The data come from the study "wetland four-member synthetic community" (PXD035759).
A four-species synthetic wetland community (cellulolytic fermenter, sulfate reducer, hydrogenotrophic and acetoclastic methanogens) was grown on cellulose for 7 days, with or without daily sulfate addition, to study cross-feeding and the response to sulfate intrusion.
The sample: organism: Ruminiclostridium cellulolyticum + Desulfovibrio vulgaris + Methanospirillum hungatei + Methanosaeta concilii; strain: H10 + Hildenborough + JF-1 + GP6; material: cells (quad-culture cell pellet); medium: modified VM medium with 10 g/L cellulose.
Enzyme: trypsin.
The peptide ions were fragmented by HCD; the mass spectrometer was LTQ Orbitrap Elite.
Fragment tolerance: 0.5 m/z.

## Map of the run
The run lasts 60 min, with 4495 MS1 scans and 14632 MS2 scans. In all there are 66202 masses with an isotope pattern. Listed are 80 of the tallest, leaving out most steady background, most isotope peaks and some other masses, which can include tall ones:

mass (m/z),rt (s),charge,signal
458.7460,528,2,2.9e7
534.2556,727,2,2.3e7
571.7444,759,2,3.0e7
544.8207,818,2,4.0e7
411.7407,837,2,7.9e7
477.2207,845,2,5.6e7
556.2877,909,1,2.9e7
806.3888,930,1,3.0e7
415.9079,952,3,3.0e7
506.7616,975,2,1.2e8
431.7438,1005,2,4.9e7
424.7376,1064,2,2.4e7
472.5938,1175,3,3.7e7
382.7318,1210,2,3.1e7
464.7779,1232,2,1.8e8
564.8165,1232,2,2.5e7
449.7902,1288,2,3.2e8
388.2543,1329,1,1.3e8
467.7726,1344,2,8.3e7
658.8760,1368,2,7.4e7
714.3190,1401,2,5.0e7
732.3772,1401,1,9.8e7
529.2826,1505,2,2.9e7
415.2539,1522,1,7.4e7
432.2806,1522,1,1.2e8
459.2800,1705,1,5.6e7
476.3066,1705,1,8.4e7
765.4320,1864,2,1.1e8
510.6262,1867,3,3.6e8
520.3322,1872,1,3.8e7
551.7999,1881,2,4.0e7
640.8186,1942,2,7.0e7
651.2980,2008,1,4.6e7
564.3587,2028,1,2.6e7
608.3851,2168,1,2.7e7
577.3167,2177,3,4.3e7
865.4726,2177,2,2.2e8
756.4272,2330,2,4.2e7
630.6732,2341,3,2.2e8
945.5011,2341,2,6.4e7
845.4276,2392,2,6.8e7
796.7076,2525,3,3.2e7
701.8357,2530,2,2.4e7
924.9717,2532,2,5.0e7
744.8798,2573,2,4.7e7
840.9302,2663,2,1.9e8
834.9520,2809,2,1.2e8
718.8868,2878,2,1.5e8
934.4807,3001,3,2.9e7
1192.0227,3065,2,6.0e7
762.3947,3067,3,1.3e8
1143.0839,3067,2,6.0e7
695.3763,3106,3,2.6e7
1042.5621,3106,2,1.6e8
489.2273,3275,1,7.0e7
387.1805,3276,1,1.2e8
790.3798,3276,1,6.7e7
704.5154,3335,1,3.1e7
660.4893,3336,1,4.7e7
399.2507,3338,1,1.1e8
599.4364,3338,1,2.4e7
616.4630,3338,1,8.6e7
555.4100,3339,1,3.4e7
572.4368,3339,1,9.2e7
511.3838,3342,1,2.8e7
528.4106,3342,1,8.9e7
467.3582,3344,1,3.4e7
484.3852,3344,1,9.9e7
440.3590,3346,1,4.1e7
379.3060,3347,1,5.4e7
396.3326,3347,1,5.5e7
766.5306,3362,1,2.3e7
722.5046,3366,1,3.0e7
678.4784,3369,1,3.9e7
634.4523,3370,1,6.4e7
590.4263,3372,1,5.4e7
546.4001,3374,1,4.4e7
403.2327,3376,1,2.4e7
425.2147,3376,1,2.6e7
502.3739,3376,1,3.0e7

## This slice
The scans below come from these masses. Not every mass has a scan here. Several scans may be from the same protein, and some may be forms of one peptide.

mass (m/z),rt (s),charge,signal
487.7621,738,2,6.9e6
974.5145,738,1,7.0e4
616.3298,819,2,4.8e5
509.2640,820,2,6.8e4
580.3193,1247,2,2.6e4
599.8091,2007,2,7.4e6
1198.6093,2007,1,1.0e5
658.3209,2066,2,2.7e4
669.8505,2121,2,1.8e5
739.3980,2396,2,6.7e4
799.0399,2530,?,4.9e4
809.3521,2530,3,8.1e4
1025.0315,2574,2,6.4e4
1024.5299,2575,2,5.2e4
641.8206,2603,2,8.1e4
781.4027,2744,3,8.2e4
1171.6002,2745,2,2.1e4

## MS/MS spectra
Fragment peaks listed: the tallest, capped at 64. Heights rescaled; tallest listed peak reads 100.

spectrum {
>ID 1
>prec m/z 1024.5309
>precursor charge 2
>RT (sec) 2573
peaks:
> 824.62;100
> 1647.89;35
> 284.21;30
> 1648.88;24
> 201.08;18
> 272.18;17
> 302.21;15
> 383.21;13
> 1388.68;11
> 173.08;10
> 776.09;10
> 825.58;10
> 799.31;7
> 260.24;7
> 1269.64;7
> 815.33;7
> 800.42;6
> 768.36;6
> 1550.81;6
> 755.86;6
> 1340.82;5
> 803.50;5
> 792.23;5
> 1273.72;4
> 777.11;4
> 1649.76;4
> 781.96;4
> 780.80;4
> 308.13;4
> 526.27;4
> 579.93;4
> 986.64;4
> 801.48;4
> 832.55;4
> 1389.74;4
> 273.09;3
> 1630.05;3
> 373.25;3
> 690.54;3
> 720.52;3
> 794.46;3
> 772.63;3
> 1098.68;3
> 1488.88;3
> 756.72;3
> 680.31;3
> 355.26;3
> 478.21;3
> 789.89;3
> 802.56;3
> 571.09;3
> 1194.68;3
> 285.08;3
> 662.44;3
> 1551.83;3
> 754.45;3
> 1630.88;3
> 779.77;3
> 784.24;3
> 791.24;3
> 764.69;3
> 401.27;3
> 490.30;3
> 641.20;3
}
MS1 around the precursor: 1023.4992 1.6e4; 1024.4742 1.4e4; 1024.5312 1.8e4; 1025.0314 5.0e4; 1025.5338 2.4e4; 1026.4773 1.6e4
Peak annotations:
y2 +LK	260.24
y4 +DD	490.30
y6 +TA	662.44
y10	1098.68
y12 +GN	1269.64
y15 +PLA	1550.81
y15²⁺	776.09
y16 +P	1647.89
y16²⁺	824.62
b2 +TV	201.08
b3 +T	302.21
b4 +V	401.27
y11-H2O	1194.68
b3-H2O	284.21
b4-H2O	383.21
b7-H2O	690.54
a2	173.08
a4	373.25
y15 iso1	1551.83
y16 iso1	1648.88
Likeliest peptide: TVTVPPLAGNSTFTTADDLK
Certainty: almost certain

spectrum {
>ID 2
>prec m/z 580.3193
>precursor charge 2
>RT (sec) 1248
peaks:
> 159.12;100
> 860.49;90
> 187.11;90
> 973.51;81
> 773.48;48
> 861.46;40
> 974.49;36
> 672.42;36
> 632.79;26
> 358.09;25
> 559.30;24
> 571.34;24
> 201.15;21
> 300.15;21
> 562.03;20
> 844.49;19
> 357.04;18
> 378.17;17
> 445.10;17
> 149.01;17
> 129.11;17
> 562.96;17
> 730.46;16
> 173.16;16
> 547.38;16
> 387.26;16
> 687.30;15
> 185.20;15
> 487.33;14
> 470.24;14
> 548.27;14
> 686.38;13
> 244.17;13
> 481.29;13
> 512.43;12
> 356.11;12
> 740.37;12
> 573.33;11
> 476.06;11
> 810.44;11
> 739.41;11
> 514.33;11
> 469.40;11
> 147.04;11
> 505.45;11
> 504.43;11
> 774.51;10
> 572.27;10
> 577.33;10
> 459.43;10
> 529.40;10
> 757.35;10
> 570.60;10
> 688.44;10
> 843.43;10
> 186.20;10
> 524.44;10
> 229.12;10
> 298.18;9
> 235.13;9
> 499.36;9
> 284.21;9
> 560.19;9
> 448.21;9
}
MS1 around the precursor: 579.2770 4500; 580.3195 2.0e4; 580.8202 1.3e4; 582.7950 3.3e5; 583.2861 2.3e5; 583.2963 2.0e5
Peak annotations:
y1 +K	147.04
y2 +P	244.17
y3 +N	358.09
y5 +NS	559.30
y6 +I	672.42
y7 +T	773.48
y8 +S	860.49
y9 +L	973.51
y9²⁺	487.33
b2 +SV	187.11
b3 +L	300.15
b4 +S	387.26
y1-H2O	129.11
y8-NH3	843.43
b5-H2O	470.24
a2	159.12
parent-H2O²⁺	571.34
y5 iso1	560.19
y7 iso1	774.51
y8 iso1	861.46
y9 iso1	974.49
Likeliest peptide: SVLSTINSNPK
Certainty: almost certain

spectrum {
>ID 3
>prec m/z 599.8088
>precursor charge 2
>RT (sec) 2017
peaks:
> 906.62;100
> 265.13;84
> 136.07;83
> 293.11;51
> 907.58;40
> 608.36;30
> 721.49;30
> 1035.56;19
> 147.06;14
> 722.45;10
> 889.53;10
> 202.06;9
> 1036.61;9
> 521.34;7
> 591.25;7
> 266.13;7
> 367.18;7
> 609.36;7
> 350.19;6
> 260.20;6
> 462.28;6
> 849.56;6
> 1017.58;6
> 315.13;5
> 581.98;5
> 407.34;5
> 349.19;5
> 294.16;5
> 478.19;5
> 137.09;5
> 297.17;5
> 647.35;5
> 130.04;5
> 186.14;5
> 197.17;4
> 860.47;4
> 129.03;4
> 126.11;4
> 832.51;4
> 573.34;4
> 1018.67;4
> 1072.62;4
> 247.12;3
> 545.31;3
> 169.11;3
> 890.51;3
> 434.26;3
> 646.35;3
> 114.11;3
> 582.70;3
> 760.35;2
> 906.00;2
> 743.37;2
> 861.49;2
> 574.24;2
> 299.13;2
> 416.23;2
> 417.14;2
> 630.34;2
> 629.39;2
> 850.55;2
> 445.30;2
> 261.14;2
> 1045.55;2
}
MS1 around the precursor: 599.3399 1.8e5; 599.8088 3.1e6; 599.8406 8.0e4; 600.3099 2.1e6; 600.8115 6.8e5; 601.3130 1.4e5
Peak annotations:
y1 +K	147.06
y2 +I	260.20
y3 +F	407.34
y4 +N	521.34
y5 +S	608.36
y6 +L	721.49
y7 +Q	849.56
y8 +G	906.62
y9 +E	1035.56
b2 +YE	293.11
b3 +G	350.19
b4 +Q	478.19
y1-H2O	129.03
y1-NH3	130.04
y7-NH3	832.51
y8-NH3	889.53
y9-H2O	1017.58
b5-H2O	573.34
a2	265.13
y5 iso1	609.36
y6 iso1	722.45
y7 iso1	850.55
y8-NH3 iso1	890.51
y8 iso1	907.58
y9-H2O iso1	1018.67
y9 iso1	1036.61
Likeliest peptide: YEGQLSNFIK
Certainty: almost certain

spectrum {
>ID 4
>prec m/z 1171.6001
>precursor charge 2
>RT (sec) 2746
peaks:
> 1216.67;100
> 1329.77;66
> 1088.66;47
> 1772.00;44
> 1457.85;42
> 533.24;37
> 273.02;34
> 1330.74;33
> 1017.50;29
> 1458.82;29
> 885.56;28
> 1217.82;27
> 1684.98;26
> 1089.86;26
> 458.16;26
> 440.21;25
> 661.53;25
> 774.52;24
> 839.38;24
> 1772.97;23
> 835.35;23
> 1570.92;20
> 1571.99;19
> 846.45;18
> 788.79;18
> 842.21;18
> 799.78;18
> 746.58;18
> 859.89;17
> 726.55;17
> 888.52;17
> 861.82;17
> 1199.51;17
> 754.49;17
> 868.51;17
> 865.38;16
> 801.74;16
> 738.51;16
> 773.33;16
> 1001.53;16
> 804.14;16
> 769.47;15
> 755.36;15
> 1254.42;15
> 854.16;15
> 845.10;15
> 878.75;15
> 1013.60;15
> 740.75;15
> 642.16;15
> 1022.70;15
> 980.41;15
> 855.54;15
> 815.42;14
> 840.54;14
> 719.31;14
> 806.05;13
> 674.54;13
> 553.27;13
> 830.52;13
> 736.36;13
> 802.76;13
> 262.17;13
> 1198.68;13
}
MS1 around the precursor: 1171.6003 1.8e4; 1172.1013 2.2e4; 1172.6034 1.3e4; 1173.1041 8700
Peak annotations:
y2 +SR	262.17
y5 +AAE	533.24
y6 +Q	661.53
y7 +L	774.52
y8 +N	888.52
y9 +E	1017.50
y10 +A	1088.66
y11 +Q	1216.67
y12 +I	1329.77
y13 +Q	1457.85
y14 +L	1570.92
y15 +N	1684.98
y16 +S	1772.00
b8	885.56
b9 +Q	1013.60
y11-H2O	1198.68
b4-H2O	440.21
b7-H2O	754.49
b8-NH3	868.51
y10 iso1	1089.86
y11 iso1	1217.82
y12 iso1	1330.74
y13 iso1	1458.82
y14 iso1	1571.99
y16 iso1	1772.97
Likeliest peptide: LENTISNLQIQAENLQAAESR
Certainty: almost certain

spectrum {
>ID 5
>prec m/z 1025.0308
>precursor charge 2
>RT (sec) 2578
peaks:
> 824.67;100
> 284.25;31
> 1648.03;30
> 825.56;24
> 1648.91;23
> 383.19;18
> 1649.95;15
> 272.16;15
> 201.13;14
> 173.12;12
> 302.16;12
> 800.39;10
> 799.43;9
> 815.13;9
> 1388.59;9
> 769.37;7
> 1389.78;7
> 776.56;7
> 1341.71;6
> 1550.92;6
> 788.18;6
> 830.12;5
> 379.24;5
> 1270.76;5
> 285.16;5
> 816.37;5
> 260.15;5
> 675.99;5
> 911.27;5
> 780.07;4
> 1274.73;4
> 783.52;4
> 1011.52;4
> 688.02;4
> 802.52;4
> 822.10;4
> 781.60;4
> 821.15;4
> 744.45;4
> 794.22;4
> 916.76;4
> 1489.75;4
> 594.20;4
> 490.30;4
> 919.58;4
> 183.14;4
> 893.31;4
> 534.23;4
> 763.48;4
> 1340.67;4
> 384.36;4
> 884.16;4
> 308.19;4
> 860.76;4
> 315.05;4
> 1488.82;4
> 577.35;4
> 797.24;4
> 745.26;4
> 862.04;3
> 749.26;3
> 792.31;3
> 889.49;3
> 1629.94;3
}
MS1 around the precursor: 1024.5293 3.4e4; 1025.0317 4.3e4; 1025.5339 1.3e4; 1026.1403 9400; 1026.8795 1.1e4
Peak annotations:
y2 +LK	260.15
y4 +DD	490.30
y7 +TTA	763.48
y9 +TF	1011.52
y13	1340.67
y15 +PL	1550.92
y16 +P	1648.03
y16²⁺	824.67
b2 +TV	201.13
b3 +T	302.16
y16-H2O	1629.94
b2-H2O	183.14
b3-H2O	284.25
b4-H2O	383.19
b6-H2O	577.35
a2	173.12
b4-H2O iso1	384.36
y16 iso1	1648.91
Likeliest peptide: TVTVPPLAGNSTFTTADDLK as its M+1 isotope
Certainty: highly likely

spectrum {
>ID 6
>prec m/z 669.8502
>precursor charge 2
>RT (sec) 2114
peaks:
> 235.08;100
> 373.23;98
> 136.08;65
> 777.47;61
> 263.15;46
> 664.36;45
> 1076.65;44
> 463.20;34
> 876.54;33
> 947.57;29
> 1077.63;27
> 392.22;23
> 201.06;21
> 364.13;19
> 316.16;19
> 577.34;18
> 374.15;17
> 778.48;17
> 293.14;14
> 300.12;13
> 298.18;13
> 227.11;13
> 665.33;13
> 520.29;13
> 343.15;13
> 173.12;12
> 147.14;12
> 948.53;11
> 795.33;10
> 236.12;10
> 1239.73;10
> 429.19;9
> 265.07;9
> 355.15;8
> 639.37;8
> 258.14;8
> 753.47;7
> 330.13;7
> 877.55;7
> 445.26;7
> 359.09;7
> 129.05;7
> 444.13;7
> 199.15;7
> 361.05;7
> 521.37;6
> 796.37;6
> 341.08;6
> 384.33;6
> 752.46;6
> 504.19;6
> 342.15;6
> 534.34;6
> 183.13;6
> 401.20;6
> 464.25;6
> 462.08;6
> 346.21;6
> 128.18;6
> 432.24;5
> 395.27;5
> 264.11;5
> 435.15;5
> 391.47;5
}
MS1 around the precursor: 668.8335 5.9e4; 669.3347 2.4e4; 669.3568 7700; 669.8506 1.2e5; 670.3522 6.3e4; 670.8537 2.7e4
Peak annotations:
y1 +K	147.14
y3 +PE	373.23
y4 +F	520.29
y5 +G	577.34
y6 +S	664.36
y7 +I	777.47
y8 +V	876.54
y9 +A	947.57
y10 +E	1076.65
y11 +Y	1239.73
b2 +VY	263.15
b3 +E	392.22
b4 +A	463.20
y1-H2O	129.05
y2-H2O	258.14
y3-H2O	355.15
b4-H2O	445.26
a2	235.08
a3	364.13
a5	534.34
Imm-Y	136.08
b4 iso1	464.25
y6 iso1	665.33
y7 iso1	778.48
y8 iso1	877.55
y10 iso1	1077.63
Likeliest peptide: VYEAVISGFPEK
Certainty: almost certain

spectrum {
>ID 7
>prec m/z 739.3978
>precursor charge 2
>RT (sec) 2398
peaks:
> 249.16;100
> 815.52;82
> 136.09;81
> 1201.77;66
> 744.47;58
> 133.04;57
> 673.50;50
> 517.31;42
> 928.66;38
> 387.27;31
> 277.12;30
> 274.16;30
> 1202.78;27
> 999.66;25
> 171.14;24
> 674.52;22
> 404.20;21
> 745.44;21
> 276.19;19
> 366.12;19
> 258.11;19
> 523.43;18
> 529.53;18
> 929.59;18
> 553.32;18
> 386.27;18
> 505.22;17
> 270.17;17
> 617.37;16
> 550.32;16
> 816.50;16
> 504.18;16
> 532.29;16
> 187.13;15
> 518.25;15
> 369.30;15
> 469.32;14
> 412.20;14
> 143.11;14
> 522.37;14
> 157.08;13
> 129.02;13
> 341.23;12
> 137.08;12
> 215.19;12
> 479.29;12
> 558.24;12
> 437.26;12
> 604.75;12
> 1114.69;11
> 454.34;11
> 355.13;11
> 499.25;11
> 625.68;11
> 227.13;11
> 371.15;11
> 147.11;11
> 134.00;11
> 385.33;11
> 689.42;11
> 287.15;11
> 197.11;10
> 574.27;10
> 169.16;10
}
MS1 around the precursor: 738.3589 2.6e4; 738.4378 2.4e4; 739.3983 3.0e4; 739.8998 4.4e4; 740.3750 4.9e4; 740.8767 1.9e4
Peak annotations:
y1 +K	147.11
y2 +E	276.19
y3 +Q	404.20
y4 +L	517.31
y6 +GV	673.50
y7 +A	744.47
y8 +A	815.52
y9 +L	928.66
y10 +A	999.66
y11 +D	1114.69
y12 +S	1201.77
b2 +LY	277.12
b4 +SD	479.29
b5 +A	550.32
y2-H2O	258.11
y3-H2O	386.27
y3-NH3	387.27
y4-H2O	499.25
b5-H2O	532.29
a2	249.16
a5	522.37
Imm-Y	136.09
y4 iso1	518.25
y6 iso1	674.52
y7 iso1	745.44
y8 iso1	816.50
y9 iso1	929.59
Likeliest peptide: LYSDALAAGVLQEK
Certainty: almost certain

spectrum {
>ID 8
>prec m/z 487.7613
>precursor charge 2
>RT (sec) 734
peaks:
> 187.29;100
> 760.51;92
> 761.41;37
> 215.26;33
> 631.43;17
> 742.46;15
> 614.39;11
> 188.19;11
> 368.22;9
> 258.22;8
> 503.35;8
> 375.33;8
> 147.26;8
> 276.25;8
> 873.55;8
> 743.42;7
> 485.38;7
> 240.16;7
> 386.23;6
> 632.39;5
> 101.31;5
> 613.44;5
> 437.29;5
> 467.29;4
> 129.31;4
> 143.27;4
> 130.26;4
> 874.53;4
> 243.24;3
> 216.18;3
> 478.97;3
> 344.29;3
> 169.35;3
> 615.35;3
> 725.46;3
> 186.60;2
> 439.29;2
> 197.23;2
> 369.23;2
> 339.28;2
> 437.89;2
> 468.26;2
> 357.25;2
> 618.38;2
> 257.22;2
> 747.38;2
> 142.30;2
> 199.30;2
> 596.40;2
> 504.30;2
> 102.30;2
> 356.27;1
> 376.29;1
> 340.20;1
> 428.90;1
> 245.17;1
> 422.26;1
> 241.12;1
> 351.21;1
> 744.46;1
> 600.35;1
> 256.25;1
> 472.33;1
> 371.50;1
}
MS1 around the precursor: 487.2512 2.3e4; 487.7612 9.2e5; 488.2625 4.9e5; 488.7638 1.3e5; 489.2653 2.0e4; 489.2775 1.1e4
Peak annotations:
y1 +K	147.26
y2 +E	276.25
y3 +V	375.33
y4 +Q	503.35
y5 +Q	631.43
y6 +E	760.51
y7 +L	873.55
y7²⁺	437.29
b2 +TL	215.26
b3 +E	344.29
b4 +Q	472.33
b5 +Q	600.35
y2-H2O	258.22
y3-H2O	357.25
y4-H2O	485.38
y5-H2O	613.44
y5-NH3	614.39
y6-H2O	742.46
b2-H2O	197.23
a2	187.29
parent-H2O²⁺	478.97
y3 iso1	376.29
y4 iso1	504.30
y5-NH3 iso1	615.35
y5 iso1	632.39
y6 iso1	761.41
y7 iso1	874.53
Likeliest peptide: TLEQQVEK
Certainty: almost certain

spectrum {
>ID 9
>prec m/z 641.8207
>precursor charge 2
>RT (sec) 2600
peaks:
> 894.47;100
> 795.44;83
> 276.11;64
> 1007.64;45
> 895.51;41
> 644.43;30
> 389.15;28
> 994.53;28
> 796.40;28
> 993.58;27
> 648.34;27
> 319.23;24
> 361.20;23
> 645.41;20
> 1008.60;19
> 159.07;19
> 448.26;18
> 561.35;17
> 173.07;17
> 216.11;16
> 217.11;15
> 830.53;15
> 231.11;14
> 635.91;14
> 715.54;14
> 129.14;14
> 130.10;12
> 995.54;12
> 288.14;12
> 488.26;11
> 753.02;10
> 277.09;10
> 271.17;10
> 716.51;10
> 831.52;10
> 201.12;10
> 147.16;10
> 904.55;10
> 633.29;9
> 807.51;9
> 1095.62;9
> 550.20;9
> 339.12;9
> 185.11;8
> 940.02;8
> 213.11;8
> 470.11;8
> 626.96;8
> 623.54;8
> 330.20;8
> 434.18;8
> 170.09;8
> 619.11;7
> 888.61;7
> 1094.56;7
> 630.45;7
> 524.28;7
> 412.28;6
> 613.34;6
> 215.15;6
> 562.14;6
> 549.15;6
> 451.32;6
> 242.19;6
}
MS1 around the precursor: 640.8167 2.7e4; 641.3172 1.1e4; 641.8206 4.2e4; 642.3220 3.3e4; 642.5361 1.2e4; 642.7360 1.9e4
Peak annotations:
y1 +K	147.16
y3 +GD	319.23
y4 +E	448.26
y5 +L	561.35
y6 +S	648.34
y7 +F	795.44
y8 +V	894.47
y9 +I	1007.64
b3 +SGM	276.11
b4 +I	389.15
b5 +V	488.26
y1-H2O	129.14
y6-H2O	630.45
a4	361.20
a8	807.51
a10	993.58
y7 iso1	796.40
y8 iso1	895.51
y9 iso1	1008.60
Likeliest peptide: SGMIVFSLEGDK
Certainty: almost certain

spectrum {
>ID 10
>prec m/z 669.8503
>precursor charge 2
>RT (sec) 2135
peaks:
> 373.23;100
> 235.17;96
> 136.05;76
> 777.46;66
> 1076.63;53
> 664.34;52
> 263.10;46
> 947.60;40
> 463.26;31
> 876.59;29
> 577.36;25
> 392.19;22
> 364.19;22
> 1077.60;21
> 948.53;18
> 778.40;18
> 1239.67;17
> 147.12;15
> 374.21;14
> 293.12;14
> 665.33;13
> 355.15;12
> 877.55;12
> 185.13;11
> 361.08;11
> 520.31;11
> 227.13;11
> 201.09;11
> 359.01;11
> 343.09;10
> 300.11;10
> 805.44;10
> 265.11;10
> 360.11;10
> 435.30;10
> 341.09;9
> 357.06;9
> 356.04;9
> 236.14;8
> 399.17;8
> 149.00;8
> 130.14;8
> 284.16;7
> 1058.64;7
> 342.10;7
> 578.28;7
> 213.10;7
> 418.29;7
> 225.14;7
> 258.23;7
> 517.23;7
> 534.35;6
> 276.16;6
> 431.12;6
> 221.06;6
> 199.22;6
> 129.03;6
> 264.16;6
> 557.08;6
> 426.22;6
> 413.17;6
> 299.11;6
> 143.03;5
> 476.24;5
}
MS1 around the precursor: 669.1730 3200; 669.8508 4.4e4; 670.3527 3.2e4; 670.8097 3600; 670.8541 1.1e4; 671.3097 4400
Same precursor as scan 6 and at about the same time. The peaks in common include that scan's y4, y5, y6, y7, y8, y9, y10 and y11.
Peak annotations:
y1 +K	147.12
y2 +E	276.16
y3 +P	373.23
y4 +F	520.31
y5 +G	577.36
y6 +S	664.34
y7 +I	777.46
y8 +V	876.59
y9 +A	947.60
y10 +E	1076.63
y11 +Y	1239.67
b2 +VY	263.10
b3 +E	392.19
b4 +A	463.26
y1-NH3	130.14
y2-H2O	258.23
y3-H2O	355.15
y10-H2O	1058.64
a2	235.17
a3	364.19
a4	435.30
a5	534.35
Imm-Y	136.05
y5 iso1	578.28
y6 iso1	665.33
y7 iso1	778.40
y8 iso1	877.55
y10 iso1	1077.60
Likeliest peptide: VYEAVISGFPEK
Certainty: almost certain

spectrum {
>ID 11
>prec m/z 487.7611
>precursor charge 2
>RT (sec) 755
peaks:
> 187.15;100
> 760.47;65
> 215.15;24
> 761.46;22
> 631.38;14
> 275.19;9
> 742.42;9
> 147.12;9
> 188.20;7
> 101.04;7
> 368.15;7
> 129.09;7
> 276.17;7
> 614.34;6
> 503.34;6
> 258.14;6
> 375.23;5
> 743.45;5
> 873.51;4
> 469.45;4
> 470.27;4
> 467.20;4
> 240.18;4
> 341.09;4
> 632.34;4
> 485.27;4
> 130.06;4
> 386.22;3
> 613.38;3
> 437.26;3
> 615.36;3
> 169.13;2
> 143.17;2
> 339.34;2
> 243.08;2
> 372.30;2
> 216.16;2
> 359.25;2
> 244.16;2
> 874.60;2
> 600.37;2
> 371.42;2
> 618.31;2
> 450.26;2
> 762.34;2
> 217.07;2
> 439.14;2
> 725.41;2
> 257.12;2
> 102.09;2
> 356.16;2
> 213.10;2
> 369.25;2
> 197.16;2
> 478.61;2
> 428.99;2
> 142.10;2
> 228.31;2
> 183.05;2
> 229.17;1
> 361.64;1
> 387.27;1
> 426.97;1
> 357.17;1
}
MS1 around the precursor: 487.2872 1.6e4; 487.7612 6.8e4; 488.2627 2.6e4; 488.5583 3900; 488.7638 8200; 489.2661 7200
Same precursor as scan 8 and at about the same time. Recurring here: that scan's y1, y2, y3, y4, y5, y6, y7 and y7²⁺.
Peak annotations:
y1 +K	147.12
y2 +E	276.17
y3 +V	375.23
y4 +Q	503.34
y5 +Q	631.38
y6 +E	760.47
y7 +L	873.51
y7²⁺	437.26
b2 +TL	215.15
y1-H2O	129.09
y2-H2O	258.14
y4-H2O	485.27
y5-H2O	613.38
y5-NH3	614.34
y6-H2O	742.42
a2	187.15
y5-NH3 iso1	615.36
y5 iso1	632.34
y6 iso1	761.46
y7 iso1	874.60
Likeliest peptide: TLEQQVEK
Certainty: almost certain

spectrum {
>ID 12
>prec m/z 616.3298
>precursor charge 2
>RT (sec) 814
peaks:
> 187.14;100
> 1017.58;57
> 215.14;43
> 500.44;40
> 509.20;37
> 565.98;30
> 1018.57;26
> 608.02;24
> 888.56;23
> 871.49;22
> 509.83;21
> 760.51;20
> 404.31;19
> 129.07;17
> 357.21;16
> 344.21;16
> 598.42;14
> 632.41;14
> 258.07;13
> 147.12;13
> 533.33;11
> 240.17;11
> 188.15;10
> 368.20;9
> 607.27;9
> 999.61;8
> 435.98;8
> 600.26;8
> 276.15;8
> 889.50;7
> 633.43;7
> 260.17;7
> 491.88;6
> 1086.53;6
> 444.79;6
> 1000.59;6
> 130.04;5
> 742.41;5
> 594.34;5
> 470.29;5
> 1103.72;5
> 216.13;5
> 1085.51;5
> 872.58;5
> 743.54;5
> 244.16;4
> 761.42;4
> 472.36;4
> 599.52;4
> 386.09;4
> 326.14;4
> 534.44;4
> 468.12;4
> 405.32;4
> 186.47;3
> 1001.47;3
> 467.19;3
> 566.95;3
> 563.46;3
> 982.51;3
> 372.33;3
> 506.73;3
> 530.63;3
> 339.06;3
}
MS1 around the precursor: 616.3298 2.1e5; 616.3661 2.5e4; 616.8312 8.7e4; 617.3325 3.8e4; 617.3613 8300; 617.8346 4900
Against scan 8, the neutral mass is about 257.14 Da heavier. Shared peaks include that scan's b2, b3, b4, b5, y1 and y2. Shifted by that mass, divided by the ion's charge: that scan's y3 to 632.41 (y5 here), y4 to 760.51 (y6 here), y5 to 888.56 (y7 here), y6 to 1017.58 (y8 here), y7²⁺ to 565.98 (y9²⁺ here).
Peak annotations:
y1 +K	147.12
y2 +E	276.15
y3 +K	404.31
y4 +E	533.33
y5 +V	632.41
y6 +Q	760.51
y7 +Q	888.56
y7²⁺	444.79
y8 +E	1017.58
y8²⁺	509.20
y9²⁺ +L	565.98
b2 +TL	215.14
b3 +E	344.21
b4 +Q	472.36
b5 +Q	600.26
b9	1085.51
y1-H2O	129.07
y6-H2O	742.41
y7-NH3	871.49
y7-H2O²⁺	435.98
y8-H2O	999.61
y8-H2O²⁺	500.44
b3-H2O	326.14
a2	187.14
parent-H2O²⁺	607.27
y3 iso1	405.32
y4 iso1	534.44
y5 iso1	633.43
y6 iso1	761.42
y7-NH3 iso1	872.58
y7 iso1	889.50
y8 iso1	1018.57
Likeliest peptide: TLEQQVEKEK
Certainty: almost certain

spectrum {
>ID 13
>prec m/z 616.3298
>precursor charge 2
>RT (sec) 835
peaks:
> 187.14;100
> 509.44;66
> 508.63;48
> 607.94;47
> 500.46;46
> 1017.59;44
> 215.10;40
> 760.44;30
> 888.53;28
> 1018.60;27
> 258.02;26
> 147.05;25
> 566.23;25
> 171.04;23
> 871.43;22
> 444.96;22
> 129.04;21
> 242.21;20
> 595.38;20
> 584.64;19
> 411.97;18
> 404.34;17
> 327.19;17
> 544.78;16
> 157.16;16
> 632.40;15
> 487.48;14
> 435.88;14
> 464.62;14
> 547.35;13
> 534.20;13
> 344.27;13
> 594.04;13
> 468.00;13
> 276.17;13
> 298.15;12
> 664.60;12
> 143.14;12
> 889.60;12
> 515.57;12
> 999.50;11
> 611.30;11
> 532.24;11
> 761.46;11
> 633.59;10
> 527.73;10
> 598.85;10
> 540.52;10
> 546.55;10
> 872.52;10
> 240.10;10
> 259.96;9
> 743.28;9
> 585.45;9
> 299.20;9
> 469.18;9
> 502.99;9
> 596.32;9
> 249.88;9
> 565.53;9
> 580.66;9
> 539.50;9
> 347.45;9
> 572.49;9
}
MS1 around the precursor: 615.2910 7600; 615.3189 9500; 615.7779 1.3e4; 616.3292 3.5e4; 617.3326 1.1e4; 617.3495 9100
The same precursor as scan 12 and at about the same time. The peaks in common include scan 12's y2, y3, y5, y6, y7, y7²⁺, y8 and y8²⁺.
Peak annotations:
y1 +K	147.05
y2 +E	276.17
y3 +K	404.34
y5 +VE	632.40
y6 +Q	760.44
y7 +Q	888.53
y7²⁺	444.96
y8 +E	1017.59
y8²⁺	509.44
b2 +TL	215.10
b3 +E	344.27
y1-H2O	129.04
y7-NH3	871.43
y8-H2O	999.50
y8-H2O²⁺	500.46
a2	187.14
y6 iso1	761.46
y7-NH3 iso1	872.52
y7 iso1	889.60
y8 iso1	1018.60
Likeliest peptide: TLEQQVEKEK
Certainty: almost certain

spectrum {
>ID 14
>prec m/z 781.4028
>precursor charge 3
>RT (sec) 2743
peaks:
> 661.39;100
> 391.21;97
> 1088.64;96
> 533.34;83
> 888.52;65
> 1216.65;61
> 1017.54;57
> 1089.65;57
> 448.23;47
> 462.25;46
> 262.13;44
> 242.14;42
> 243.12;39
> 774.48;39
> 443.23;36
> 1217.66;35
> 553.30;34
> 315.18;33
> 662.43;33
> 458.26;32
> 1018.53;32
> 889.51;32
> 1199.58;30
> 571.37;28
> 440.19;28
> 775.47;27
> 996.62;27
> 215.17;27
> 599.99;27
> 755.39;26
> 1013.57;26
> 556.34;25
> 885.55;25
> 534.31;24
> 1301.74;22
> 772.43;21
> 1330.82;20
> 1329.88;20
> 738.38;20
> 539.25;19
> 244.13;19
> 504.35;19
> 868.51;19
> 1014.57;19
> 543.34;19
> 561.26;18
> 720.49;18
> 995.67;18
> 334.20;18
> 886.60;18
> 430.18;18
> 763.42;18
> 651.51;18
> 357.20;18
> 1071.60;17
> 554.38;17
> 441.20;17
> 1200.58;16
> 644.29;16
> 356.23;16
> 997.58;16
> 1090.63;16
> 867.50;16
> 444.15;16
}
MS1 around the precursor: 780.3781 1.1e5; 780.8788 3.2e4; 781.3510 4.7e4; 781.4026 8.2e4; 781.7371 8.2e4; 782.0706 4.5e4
The same neutral mass as scan 4, at another charge and at about the same time. Shared peaks include that scan's y5, y6, y7, y8, y9, y10, y11 and y12.
Peak annotations:
y2 +SR	262.13
y3 +E	391.21
y4 +A	462.25
y5 +A	533.34
y6 +Q	661.39
y7 +L	774.48
y8 +N	888.52
y9 +E	1017.54
y10 +A	1088.64
y11 +Q	1216.65
y12 +I	1329.88
b3 +LEN	357.20
b4 +T	458.26
b5 +I	571.37
b7 +SN	772.43
b8 +L	885.55
b9 +Q	1013.57
y10-NH3	1071.60
y11-NH3	1199.58
y11-H2O²⁺	599.99
y13-H2O²⁺	720.49
b4-H2O	440.19
b7-NH3	755.39
b8-H2O	867.50
b8-NH3	868.51
b9-H2O	995.67
b9-NH3	996.62
a2	215.17
a5	543.34
y5 iso1	534.31
y6 iso1	662.43
y8 iso1	889.51
b9-NH3 iso1	997.58
b9 iso1	1014.57
y9 iso1	1018.53
y10 iso1	1089.65
y11-NH3 iso1	1200.58
y11 iso1	1217.66
y12 iso1	1330.82
Likeliest peptide: LENTISNLQIQAENLQAAESR
Certainty: almost certain

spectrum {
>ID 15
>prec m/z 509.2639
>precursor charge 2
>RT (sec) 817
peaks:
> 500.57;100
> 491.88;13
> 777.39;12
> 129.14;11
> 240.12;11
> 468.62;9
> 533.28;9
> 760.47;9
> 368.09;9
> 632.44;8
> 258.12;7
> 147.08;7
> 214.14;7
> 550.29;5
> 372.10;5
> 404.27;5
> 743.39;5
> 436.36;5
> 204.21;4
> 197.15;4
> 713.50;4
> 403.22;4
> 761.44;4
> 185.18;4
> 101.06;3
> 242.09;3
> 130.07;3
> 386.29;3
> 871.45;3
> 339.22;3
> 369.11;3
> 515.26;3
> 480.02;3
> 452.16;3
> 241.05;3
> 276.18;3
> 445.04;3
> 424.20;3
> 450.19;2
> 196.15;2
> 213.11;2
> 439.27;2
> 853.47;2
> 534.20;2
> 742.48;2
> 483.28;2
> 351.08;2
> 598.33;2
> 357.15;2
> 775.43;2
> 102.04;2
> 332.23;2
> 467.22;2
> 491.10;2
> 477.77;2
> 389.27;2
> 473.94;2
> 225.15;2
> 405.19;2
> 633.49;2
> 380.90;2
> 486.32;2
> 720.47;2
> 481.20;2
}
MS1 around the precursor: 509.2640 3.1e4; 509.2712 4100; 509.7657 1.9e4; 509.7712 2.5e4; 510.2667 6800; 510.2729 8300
Relative to scan 12, the neutral mass is about 214.13 Da lighter. The two peak together, so the shorter may have broken off the longer in the ion source. Shared peaks include that scan's y1, y2, y3, y4, y5 and y6.
Peak annotations:
y1 +K	147.08
y2 +E	276.18
y3 +K	404.27
y4 +E	533.28
y5 +V	632.44
y6 +Q	760.47
y1-H2O	129.14
y4-H2O	515.26
y6-NH3	743.39
b2-H2O	240.12
b3-H2O	368.09
b4-H2O	467.22
b7-H2O	853.47
parent-H2O²⁺	500.57
y3 iso1	405.19
y4 iso1	534.20
y5 iso1	633.49
y6 iso1	761.44
Likeliest peptide: EQQVEKEK
Certainty: almost certain

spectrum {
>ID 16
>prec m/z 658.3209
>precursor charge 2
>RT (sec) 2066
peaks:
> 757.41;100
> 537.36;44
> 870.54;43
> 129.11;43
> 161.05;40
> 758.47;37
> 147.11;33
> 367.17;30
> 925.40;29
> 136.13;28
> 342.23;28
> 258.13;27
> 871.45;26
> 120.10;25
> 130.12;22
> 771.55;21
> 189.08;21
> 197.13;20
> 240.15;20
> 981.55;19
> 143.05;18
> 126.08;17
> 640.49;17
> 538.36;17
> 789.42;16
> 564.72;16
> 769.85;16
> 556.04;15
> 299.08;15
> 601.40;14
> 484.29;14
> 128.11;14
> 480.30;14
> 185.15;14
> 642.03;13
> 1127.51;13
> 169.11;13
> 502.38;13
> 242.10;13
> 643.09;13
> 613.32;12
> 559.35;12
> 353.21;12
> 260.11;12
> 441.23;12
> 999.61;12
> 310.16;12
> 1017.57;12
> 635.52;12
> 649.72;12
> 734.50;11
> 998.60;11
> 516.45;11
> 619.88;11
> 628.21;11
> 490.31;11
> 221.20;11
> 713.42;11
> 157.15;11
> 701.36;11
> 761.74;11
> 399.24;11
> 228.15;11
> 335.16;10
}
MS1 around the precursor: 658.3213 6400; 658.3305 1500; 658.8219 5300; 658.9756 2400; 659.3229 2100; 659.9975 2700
Peak annotations:
y1 +K	147.11
y2 +Y	310.16
y3 +G	367.17
y4 +I	480.30
y5 +G	537.36
y7 +GY	757.41
y8 +L	870.54
y9 +Q	998.60
y10 +E	1127.51
b2 +GM	189.08
b5 +EQL	559.35
y1-H2O	129.11
y9-NH3	981.55
a2	161.05
Imm-Y	136.13
y5 iso1	538.36
y7 iso1	758.47
y8 iso1	871.45
Likeliest peptide: GMEQLGYGIGYK
Certainty: almost certain

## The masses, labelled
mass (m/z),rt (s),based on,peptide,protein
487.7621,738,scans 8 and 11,TLEQQVEK,DivIVA family protein (B8I4P8)
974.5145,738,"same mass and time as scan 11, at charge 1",TLEQQVEK,DivIVA family protein (B8I4P8)
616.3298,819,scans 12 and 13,TLEQQVEKEK,DivIVA family protein (B8I4P8)
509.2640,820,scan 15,EQQVEKEK,DivIVA family protein (B8I4P8)
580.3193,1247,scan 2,SVLSTINSNPK,"Type I secretion outer membrane protein, TolC family (Q72DB6)"
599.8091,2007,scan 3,YEGQLSNFIK,DivIVA family protein (B8I4P8)
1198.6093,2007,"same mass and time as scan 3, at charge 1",YEGQLSNFIK,DivIVA family protein (B8I4P8)
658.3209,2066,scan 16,GMEQLGYGIGYK,Replication-associated recombination protein A (B8I3E1)
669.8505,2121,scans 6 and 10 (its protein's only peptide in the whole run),VYEAVISGFPEK,Pseudouridine synthase (B8I2V1) (rests on one peptide)
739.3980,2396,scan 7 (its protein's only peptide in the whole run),LYSDALAAGVLQEK,frhB (rests on one peptide)
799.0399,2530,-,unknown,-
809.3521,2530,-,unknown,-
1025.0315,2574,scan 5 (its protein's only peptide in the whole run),TVTVPPLAGNSTFTTADDLK as its M+1 isotope,Flagellar hook-associated protein 2 (B8I4D9) (rests on one peptide)
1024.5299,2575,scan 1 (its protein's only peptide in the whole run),TVTVPPLAGNSTFTTADDLK,Flagellar hook-associated protein 2 (B8I4D9) (rests on one peptide)
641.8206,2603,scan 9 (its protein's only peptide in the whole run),SGMIVFSLEGDK,Lipoprotein (B8I8Q9) (rests on one peptide)
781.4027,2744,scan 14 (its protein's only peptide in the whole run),LENTISNLQIQAENLQAAESR,Flagellin (Q72AB5) (rests on one peptide)
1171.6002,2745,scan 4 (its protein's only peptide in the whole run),LENTISNLQIQAENLQAAESR,Flagellin (Q72AB5) (rests on one peptide)

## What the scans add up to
- Scans 3, 8, 11, 12, 13 and 15: 4 peptides of DivIVA family protein (Ccel_2210, B8I4P8). These scans cover residues 100-109 and 133-142 of its 146 residues.